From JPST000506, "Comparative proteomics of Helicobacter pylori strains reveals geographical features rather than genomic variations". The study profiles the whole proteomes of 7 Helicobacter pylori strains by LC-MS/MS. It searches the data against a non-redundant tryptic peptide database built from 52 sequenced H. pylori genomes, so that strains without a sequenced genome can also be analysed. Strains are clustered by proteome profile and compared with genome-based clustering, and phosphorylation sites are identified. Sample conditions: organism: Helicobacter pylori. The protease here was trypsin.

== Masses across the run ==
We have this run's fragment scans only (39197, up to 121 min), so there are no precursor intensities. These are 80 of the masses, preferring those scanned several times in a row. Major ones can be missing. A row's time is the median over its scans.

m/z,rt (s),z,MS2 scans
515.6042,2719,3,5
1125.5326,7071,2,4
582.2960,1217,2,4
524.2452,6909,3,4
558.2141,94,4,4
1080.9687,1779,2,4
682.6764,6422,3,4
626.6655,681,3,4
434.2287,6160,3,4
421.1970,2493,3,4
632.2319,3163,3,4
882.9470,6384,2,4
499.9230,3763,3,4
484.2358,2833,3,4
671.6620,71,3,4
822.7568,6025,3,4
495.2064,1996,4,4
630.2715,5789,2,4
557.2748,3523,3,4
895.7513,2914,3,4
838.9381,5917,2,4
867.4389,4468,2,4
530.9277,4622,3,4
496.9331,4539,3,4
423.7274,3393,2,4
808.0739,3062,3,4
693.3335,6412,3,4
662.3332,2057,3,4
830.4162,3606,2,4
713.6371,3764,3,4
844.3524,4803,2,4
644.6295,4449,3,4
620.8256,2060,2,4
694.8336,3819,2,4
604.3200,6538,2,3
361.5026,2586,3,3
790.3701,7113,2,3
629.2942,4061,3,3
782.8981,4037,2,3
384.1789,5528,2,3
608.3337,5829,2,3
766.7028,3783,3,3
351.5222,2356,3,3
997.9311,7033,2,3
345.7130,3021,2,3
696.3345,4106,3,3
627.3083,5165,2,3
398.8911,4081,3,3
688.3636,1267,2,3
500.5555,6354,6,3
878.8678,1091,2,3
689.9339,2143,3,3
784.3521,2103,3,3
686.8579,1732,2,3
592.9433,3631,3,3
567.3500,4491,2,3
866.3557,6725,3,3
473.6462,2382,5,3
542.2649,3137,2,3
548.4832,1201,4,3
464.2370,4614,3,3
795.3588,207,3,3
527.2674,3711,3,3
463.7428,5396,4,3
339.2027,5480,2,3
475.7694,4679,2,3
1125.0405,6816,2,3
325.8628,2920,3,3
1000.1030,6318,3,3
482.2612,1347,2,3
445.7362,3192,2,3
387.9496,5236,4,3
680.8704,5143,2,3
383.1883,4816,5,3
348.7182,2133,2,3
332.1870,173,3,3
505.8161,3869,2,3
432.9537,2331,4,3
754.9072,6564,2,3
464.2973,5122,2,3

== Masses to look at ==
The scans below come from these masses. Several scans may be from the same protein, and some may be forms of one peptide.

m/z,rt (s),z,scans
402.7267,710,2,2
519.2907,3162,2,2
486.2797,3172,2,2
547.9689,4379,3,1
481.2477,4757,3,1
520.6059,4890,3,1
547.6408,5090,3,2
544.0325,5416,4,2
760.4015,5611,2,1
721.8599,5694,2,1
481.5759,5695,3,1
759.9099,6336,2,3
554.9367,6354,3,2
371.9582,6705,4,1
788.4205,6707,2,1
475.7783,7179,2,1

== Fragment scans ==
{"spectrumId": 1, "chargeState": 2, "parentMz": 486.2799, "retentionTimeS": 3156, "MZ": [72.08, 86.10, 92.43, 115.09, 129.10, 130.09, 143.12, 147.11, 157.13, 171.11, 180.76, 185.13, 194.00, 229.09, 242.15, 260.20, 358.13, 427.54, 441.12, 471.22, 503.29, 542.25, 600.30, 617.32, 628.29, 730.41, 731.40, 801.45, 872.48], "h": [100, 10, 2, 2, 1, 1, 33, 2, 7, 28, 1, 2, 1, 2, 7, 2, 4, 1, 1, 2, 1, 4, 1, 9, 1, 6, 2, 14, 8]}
Proposed peptide: VAALNNELK - 99%
Source protein: Membrane protein (AA973_04150, A0A1A9H8U9)
Assignments: imm. V (72.08) | a2 (143.12) | b2 (171.11) | y7 (801.45) | imm. L/I (86.10) | y5 (617.32) | y8 (872.48) | b3 (242.15) | int. AL-CO (157.13) | y6 (730.41) | int. NNE (358.13) | y1 (147.11) | int. NN (229.09) | int. LNNE (471.22) | y2 (260.20) | int. AL (185.13) | y4 (503.29) | y1-NH3 (130.09) | y1-H2O (129.10) | y5-NH3 (600.30)

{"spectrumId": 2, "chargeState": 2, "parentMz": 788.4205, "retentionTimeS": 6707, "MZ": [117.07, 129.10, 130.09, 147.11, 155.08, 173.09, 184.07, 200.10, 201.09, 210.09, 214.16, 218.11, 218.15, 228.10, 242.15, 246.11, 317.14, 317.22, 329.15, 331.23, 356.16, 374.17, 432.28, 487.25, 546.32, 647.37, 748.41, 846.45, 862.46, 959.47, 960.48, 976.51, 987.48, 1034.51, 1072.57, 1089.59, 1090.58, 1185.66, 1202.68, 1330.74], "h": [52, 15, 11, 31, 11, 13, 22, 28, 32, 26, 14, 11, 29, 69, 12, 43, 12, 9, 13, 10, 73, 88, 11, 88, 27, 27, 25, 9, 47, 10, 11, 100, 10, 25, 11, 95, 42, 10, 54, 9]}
Proposed peptide: [+57.0215]-STQLLNNTTNTLAK - 75%
Source protein: Membrane protein (AA973_04150, A0A1A9H8U9), if the peptide is right
Assignments: y9 (976.51) | y10 (1089.59) | b4 (487.25) | b3 (374.17) | b3-H2O (356.16) | b2-H2O (228.10) | y11 (1202.68) | a1 (117.07) | y8 (862.46) | b2 (246.11) | y1 (147.11) | y2 (218.15) | y6 (647.37) | y5 (546.32) | y7 (748.41) | y1-H2O (129.10) | int. QL-CO (214.16) | int. NTT (317.14) | int. QL (242.15) | y9-NH3 iso1 (960.48) | a2 (218.11) | y4 (432.28) | y1-NH3 (130.09) | y9-NH3 (959.47) | y3 (331.23) | y11-NH3 (1185.66) | y12 (1330.74)

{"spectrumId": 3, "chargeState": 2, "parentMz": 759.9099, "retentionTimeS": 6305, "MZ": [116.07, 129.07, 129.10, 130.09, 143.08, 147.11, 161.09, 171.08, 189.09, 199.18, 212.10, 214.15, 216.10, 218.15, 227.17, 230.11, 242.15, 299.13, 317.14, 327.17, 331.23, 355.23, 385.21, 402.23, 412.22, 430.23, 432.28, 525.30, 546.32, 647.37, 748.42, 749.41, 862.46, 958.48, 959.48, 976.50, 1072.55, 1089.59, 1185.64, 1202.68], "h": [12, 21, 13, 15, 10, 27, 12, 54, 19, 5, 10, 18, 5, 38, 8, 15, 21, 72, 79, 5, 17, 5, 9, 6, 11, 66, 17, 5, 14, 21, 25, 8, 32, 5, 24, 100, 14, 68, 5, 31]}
Proposed peptide: STQLLNNTTNTLAK - 99%
Source protein: Membrane protein (AA973_04150, A0A1A9H8U9)
Assignments: y9 (976.50) | b3 (317.14) | b3-H2O (299.13) | y10 (1089.59) | b4 (430.23) | b2-H2O (171.08) | y2 (218.15) | y8 (862.46) | y11 (1202.68) | y1 (147.11) | y7 (748.42) | y9-NH3 (959.48) | y6 (647.37) | int. QL (242.15) | b2 (189.09) | int. QL-CO (214.15) | y4 (432.28) | y3 (331.23) | int. TQ (230.11) | y1-NH3 (130.09) | y10-NH3 (1072.55) | y5 (546.32) | y1-H2O (129.10) | a2 (161.09) | b4-H2O (412.22) | int. TQ-H2O (212.10) | int. LL (227.17) | a4 (402.23) | int. NT (216.10) | int. LL-CO (199.18) | int. QLL (355.23) | y11-NH3 (1185.64) | b5-H2O (525.30)

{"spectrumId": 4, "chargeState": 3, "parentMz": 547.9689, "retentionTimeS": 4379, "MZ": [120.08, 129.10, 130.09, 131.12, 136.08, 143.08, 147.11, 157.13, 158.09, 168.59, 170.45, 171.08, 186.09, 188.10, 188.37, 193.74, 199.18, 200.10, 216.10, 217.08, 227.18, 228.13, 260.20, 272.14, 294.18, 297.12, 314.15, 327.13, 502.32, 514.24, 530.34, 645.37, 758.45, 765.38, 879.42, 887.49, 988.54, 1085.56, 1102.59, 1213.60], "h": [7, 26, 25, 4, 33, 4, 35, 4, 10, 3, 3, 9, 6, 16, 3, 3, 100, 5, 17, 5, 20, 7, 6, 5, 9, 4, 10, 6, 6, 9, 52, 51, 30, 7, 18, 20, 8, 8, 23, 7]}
Proposed peptide: IINAQNTEIN[+0.9840]NLRK - 95%
Source protein: Tat pathway signal sequence domain protein (AA973_02775, A0A1A9H8K6)
Assignments: a2 (199.18) | y4 (530.34) | y5 (645.37) | y1 (147.11) | y6 (758.45) | y1-H2O (129.10) | y1-NH3 (130.09) | y9 (1102.59) | y7 (887.49) | b2 (227.18) | int. NT (216.10) | int. NT-CO (188.10) | int. NAQ (314.15) | int. NA-CO (158.09) | y9-NH3 (1085.56) | y8 (988.54) | int. IN (228.13) | int. NA (186.09) | int. AQ (200.10)

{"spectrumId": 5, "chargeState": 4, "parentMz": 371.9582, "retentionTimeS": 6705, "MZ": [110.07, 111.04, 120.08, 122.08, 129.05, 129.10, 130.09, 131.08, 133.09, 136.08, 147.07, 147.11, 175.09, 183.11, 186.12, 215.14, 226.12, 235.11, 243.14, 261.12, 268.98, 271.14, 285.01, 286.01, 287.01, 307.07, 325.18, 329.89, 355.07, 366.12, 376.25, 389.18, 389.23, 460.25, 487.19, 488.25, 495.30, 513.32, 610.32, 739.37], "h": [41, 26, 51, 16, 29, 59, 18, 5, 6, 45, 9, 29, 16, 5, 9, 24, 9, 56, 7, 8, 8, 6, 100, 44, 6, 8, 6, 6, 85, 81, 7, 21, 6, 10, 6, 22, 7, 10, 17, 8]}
Proposed peptide: YPQVLEEIHTKK - 99%
Source protein: ATP synthase subunit alpha (atpA, P55987)
Assignments: y1-H2O (129.10) | imm. Y (136.08) | imm. H (110.07) | y1 (147.11) | b4 (488.25) | b3 (389.18) | y1-NH3 (130.09) | a4 (460.25) | y4 (513.32) | b2 (261.12) | y3 (376.25) | y4-H2O (495.30) | int. PQV (325.18)

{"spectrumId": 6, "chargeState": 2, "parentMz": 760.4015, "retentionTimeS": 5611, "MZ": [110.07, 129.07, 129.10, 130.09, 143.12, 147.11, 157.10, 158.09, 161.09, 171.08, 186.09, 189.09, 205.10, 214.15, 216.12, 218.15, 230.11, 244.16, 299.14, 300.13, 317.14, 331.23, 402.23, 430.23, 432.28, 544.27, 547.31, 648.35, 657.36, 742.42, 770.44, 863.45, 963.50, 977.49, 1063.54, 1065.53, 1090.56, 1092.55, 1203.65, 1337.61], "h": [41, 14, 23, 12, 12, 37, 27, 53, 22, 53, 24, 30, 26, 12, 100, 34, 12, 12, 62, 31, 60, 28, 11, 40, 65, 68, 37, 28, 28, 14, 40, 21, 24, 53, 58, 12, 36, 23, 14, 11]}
Against scan 3, the neutral mass is about 0.98 Da heavier. Recurring here: that scan's b2, b3, b4, y1, y2, y3 and y4. Moved by the same mass: that scan's y5 to 547.31, y6 to 648.35, y8 to 863.45, y9 to 977.49, y10 to 1090.56.
Proposed peptide: STQLLNNTTN[+0.9840]TLAK - 98%
Source protein: Membrane protein (AA973_04150, A0A1A9H8U9)
Assignments: y4 (432.28) | b3-H2O (299.14) | b3 (317.14) | b2-H2O (171.08) | y9 (977.49) | b4 (430.23) | y1 (147.11) | y5 (547.31) | y10 (1090.56) | y2 (218.15) | b2 (189.09) | y3 (331.23) | y6 (648.35) | b6 (657.36) | y1-H2O (129.10) | a2 (161.09) | y8 (863.45) | y11 (1203.65) | int. TQ (230.11) | y1-NH3 (130.09) | a4 (402.23)

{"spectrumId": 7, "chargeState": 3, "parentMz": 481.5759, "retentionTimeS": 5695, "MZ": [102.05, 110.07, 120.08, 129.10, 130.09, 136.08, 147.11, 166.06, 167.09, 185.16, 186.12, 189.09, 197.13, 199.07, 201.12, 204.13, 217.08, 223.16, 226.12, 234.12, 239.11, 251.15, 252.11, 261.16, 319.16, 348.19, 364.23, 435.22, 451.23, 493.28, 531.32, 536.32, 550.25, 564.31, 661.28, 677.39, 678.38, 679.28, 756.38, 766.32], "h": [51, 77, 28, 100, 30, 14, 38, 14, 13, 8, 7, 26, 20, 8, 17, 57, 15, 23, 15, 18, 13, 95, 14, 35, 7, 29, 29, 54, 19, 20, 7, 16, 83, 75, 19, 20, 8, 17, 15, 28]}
Proposed peptide: LHIEALSEN[+0.9840]SSNK - 99%
Source protein: Cupin (B0X64_02960, A0A2A6S4W4)
Assignments: y1-H2O (129.10) | b2 (251.15) | y5 (550.25) | imm. H (110.07) | b5 (564.31) | y4 (435.22) | imm. E (102.05) | y1 (147.11) | y2 (261.16) | y1-NH3 (130.09) | y3 (348.19) | b3 (364.23) | y7 (766.32) | int. SE-CO (189.09) | a2 (223.16) | b4 (493.28) | b6 (677.39) | y6-H2O (661.28) | int. HIEA (451.23) | y6 (679.28) | int. LS (201.12) | a5 (536.32) | int. SE (217.08) | int. SE-H2O (199.07)

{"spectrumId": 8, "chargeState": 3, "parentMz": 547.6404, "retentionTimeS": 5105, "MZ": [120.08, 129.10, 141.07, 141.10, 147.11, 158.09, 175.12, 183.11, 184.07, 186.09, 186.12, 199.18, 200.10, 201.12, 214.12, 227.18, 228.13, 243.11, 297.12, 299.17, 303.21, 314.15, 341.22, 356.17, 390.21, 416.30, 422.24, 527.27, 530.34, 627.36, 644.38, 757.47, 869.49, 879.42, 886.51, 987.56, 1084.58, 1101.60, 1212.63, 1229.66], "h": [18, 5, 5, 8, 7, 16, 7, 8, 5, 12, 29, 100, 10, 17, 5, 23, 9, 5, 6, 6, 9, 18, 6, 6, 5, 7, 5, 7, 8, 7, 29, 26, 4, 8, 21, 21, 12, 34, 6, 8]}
Against scan 4, this peptide measures about 0.99 Da lighter. Recurring here: scan 4's b2, y1 and y4. Shifted by that mass: scan 4's y5 to 644.38, y6 to 757.47, y7 to 886.51, y8 to 987.56, y9 to 1101.60.
Proposed peptide: IINAQNTEINNLRK - 99%
Source protein: Tat pathway signal sequence domain protein (AA973_02775, A0A1A9H8K6)
Assignments: a2 (199.18) | y9 (1101.60) | y5 (644.38) | y6 (757.47) | b2 (227.18) | y7 (886.51) | y8 (987.56) | int. NAQ (314.15) | int. NA-CO (158.09) | int. NA (186.09) | y9-NH3 (1084.58) | int. AQ (200.10) | int. IN (228.13) | y2 (303.21) | y4 (530.34) | y10 (1229.66) | y5-NH3 (627.36) | y1 (147.11) | y3 (416.30) | b3 (341.22) | y10-NH3 (1212.63) | int. INA (299.17) | int. QN (243.11) | y1-H2O (129.10) | y7-NH3 (869.49)

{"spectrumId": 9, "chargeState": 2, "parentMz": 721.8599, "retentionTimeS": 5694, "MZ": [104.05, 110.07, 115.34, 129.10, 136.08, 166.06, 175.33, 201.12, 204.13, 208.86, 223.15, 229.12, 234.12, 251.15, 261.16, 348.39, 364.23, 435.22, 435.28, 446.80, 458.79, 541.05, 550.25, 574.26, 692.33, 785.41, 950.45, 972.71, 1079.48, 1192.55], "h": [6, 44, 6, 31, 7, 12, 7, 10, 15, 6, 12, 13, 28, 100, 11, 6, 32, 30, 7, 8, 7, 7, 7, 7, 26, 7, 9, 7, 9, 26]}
The same neutral mass as scan 7, in a different charge state and at about the same time. Shared peaks include scan 7's b2, b3, y2, y4 and y5.
Proposed peptide: LHIEALSEN[+0.9840]SSNK - 98%
Source protein: Cupin (B0X64_02960, A0A2A6S4W4)
Assignments: b2 (251.15) | imm. H (110.07) | b3 (364.23) | y1-H2O (129.10) | y4 (435.22) | y11 (1192.55) | a2 (223.15) | y2 (261.16) | int. LS (201.12) | y9 (950.45) | y10 (1079.48) | y5 (550.25)

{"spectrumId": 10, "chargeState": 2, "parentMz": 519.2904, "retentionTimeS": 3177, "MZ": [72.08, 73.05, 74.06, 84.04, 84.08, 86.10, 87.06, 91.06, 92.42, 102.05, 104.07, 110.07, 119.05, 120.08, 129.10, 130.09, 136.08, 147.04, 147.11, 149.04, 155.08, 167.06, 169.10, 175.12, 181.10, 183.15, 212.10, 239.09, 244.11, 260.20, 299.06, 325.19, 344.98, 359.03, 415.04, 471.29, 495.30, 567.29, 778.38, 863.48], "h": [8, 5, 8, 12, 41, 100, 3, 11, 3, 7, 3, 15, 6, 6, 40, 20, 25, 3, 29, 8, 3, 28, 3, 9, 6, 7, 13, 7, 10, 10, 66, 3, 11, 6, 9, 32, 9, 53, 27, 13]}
Proposed peptide: [-17.0265]-QAIRDPNIK - 90%
Source protein: Competence protein (RGC53_01960, A0AAW8XFJ8)
Assignments: imm. L/I (86.10) | b5 (567.29) | imm. K-NH3 (84.08) | y1-H2O (129.10) | y4 (471.29) | y1 (147.11) | b7 (778.38) | y1-NH3 (130.09) | int. PN (212.10) | a1 (84.04) | y2 (260.20) | imm. N (87.06) | int. PNI (325.19) | a2 (155.08)

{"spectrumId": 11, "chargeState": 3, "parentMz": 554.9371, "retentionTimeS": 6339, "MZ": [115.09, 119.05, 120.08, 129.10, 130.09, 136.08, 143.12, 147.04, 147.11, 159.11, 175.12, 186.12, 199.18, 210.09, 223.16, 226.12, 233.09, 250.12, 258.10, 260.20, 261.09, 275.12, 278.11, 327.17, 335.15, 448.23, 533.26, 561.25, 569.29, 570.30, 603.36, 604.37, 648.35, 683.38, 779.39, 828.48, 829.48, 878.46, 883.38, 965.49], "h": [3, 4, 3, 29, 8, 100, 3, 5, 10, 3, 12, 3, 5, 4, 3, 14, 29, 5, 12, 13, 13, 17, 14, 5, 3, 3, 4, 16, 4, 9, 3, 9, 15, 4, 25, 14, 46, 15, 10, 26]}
Proposed peptide: HHTNAHSVMSLLC[+57.0215]R - 99%
Source protein: Large ribosomal subunit protein bL35 (rpmI, P66269)
Assignments: y8 (965.49) | y6 (779.39) | b2 (275.12) | b5 (561.25) | y5 (648.35) | y7 (878.46) | y1 (175.12) | y2 (335.15) | y3 (448.23)

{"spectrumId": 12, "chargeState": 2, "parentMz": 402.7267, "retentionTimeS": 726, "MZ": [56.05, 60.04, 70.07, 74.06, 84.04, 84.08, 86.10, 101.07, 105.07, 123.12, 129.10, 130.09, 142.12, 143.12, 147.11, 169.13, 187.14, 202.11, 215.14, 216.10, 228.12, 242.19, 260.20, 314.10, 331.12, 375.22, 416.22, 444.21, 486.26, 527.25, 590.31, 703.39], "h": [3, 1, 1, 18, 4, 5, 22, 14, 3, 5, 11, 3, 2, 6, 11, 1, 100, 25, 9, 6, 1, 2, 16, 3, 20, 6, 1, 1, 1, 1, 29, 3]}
Proposed peptide: TLSQDLK - 99%
Source protein: a variant or close relative of Membrane protein (AA973_04150, A0A1A9H8U9)
Assignments: a2 (187.14) | y5 (590.31) | imm. L/I (86.10) | int. SQD (331.12) | a1 (74.06) | y2 (260.20) | imm. Q (101.07) | y1-H2O (129.10) | y1 (147.11) | b2 (215.14) | y3 (375.22) | int. SQ (216.10) | imm. K-NH3 (84.08) | imm. Q-NH3 (84.04) | y1-NH3 (130.09) | y6 (703.39) | y2-H2O (242.19) | imm. S (60.04) | b5-H2O (527.25) | int. LSQD (444.21) | y4-NH3 (486.26)

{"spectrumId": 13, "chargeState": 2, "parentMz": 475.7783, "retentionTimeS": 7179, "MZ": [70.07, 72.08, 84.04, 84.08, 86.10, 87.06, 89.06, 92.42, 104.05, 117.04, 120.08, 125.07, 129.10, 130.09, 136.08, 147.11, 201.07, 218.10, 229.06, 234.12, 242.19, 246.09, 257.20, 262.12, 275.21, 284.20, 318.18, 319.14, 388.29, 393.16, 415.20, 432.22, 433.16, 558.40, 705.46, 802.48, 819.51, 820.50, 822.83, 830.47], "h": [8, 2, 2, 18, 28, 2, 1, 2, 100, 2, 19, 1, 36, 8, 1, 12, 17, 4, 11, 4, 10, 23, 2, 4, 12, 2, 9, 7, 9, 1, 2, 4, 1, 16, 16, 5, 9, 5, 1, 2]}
Proposed peptide: MNFGILKK - 99%
Source protein: Membrane protein (AA973_04150, A0A1A9H8U9)
Assignments: imm. M (104.05) | y1-H2O (129.10) | imm. L/I (86.10) | b2 (246.09) | imm. F (120.08) | imm. K-NH3 (84.08) | y5 (558.40) | y6 (705.46) | y2 (275.21) | y1 (147.11) | b2-NH3 (229.06) | int. LK (242.19) | y7 (819.51) | y3 (388.29) | int. FGI (318.18) | y1-NH3 (130.09) | int. NFG (319.14) | y7-NH3 (802.48) | int. NFGI (432.22) | a2 (218.10) | int. NF-CO (234.12) | int. NF (262.12) | int. GIL (284.20) | y2-H2O (257.20) | imm. N (87.06) | b3 (393.16) | b4-NH3 (433.16)

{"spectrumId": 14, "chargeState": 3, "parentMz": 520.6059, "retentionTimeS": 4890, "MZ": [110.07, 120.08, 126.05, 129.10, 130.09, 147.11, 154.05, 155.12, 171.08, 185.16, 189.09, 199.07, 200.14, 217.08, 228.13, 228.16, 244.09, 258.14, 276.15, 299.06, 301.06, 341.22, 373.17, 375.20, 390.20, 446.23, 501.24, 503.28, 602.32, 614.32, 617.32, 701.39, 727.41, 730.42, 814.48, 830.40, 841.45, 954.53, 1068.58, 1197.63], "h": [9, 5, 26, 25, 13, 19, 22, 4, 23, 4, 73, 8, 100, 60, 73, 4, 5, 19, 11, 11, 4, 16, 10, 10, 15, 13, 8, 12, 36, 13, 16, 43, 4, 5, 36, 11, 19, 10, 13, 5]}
Proposed peptide: SEITRNELNLNEK - 99%
Source protein: Competence protein (RGC53_01960, A0AAW8XFJ8)
Assignments: a2 (189.09) | b2 (217.08) | y1-H2O (129.10) | y1 (147.11) | y2-H2O (258.14) | y7-H2O (841.45) | y5 (617.32) | int. LNL (341.22) | y3 (390.20) | y1-NH3 (130.09) | y4 (503.28) | y2 (276.15) | b7 (830.40) | y3-NH3 (373.17) | int. TRNE (501.24) | b2-H2O (199.07) | y6 (730.42)

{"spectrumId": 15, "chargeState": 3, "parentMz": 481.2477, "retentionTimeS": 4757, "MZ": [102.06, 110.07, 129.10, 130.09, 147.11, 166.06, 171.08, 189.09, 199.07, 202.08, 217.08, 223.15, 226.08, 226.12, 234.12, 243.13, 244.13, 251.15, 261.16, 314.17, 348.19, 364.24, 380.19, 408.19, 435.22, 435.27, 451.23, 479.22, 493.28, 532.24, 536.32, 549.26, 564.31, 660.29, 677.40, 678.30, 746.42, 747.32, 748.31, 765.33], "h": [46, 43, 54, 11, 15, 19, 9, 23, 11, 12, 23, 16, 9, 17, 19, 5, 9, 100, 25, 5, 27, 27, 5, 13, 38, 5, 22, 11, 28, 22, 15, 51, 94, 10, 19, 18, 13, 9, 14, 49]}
Against scan 9, this peptide measures about 0.98 Da lighter. The peaks in common include scan 9's b2, b3, y2 and y4. Moved by the same mass: scan 9's y5 to 549.26.
Proposed peptide: LHIEALSENSSNK - 99%
Source protein: Cupin (B0X64_02960, A0A2A6S4W4)
Assignments: b2 (251.15) | b5 (564.31) | y1-H2O (129.10) | y5 (549.26) | y7 (765.33) | imm. E (102.06) | imm. H (110.07) | y4 (435.22) | b4 (493.28) | y3 (348.19) | b3 (364.24) | y2 (261.16) | int. SE (217.08) | int. SE-CO (189.09) | y5-NH3 (532.24) | int. HIEA (451.23) | b6 (677.40) | y6 (678.30) | a2 (223.15) | a5 (536.32) | y1 (147.11) | y7-NH3 (748.31) | b7-H2O (746.42) | int. NS (202.08) | y1-NH3 (130.09) | int. SE-H2O (199.07) | y6-H2O (660.29) | y7-H2O (747.32) | y2-NH3 (244.13) | int. HIE (380.19) | int. IEA (314.17) | int. IE (243.13)

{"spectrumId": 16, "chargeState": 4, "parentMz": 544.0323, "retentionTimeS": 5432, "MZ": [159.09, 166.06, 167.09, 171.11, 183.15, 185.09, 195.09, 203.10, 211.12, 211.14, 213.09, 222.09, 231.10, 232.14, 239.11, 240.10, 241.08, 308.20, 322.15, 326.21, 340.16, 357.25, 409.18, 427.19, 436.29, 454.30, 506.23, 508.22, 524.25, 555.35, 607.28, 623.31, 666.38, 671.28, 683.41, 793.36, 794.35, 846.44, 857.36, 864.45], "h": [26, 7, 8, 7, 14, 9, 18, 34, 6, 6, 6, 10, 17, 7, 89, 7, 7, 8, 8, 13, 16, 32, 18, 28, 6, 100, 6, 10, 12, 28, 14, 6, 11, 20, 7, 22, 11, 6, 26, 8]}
Proposed peptide: THTSPVQIHTMQEQTPPIK - 99%
Source protein: Phenylalanine--tRNA ligase alpha subunit (pheS, P56146)
Assignments: y4 (454.30) | b2 (239.11) | y3 (357.25) | y5 (555.35) | b4 (427.19) | b4-H2O (409.18) | b3 (340.16) | int. PI-CO (183.15) | b5 (524.25) | y6-NH3 (666.38) | int. SP (185.09) | b8 (864.45) | b3-H2O (322.15) | int. PPI (308.20) | y6 (683.41) | b5-H2O (506.23) | b6 (623.31) | y4-H2O (436.29) | int. PI (211.14) | b8-H2O (846.44) | a2 (211.12)

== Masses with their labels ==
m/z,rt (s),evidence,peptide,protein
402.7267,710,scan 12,TLSQDLK,a variant or close relative of Membrane protein (A0A1A9H8U9)
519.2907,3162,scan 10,[-17.0265]-QAIRDPNIK,Competence protein (A0AAW8XFJ8)
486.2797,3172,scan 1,VAALNNELK,Membrane protein (A0A1A9H8U9)
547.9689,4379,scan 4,IINAQNTEIN[+0.9840]NLRK,Tat pathway signal sequence domain protein (A0A1A9H8K6)
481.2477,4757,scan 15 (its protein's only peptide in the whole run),LHIEALSENSSNK,Cupin (A0A2A6S4W4) (rests on one peptide)
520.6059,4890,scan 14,SEITRNELNLNEK,Competence protein (A0AAW8XFJ8)
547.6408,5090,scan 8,IINAQNTEINNLRK,Tat pathway signal sequence domain protein (A0A1A9H8K6)
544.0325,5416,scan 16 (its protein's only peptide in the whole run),THTSPVQIHTMQEQTPPIK,pheS (rests on one peptide)
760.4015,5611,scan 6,STQLLNNTTN[+0.9840]TLAK,Membrane protein (A0A1A9H8U9)
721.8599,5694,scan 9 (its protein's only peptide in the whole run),LHIEALSEN[+0.9840]SSNK,Cupin (A0A2A6S4W4) (rests on one peptide)
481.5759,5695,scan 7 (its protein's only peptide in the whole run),LHIEALSEN[+0.9840]SSNK,Cupin (A0A2A6S4W4) (rests on one peptide)
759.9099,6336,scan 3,STQLLNNTTNTLAK,Membrane protein (A0A1A9H8U9)
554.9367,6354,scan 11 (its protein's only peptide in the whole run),HHTNAHSVMSLLC[+57.0215]R,rpmI (rests on one peptide)
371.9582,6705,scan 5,YPQVLEEIHTKK,atpA
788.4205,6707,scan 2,[+57.0215]-STQLLNNTTNTLAK (uncertain),"Membrane protein (A0A1A9H8U9), if the peptide is right"
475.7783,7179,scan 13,MNFGILKK,Membrane protein (A0A1A9H8U9)

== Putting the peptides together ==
- Scans 1, 3, 6, 12 and 13: 4 peptides of Membrane protein (AA973_04150, A0A1A9H8U9) or of its close relatives. Scan 2 may belong here too.
- Scans 10 and 14: 2 peptides of Competence protein (RGC53_01960, A0AAW8XFJ8). These scans cover residues 229-237 and 393-405 of its 479 residues.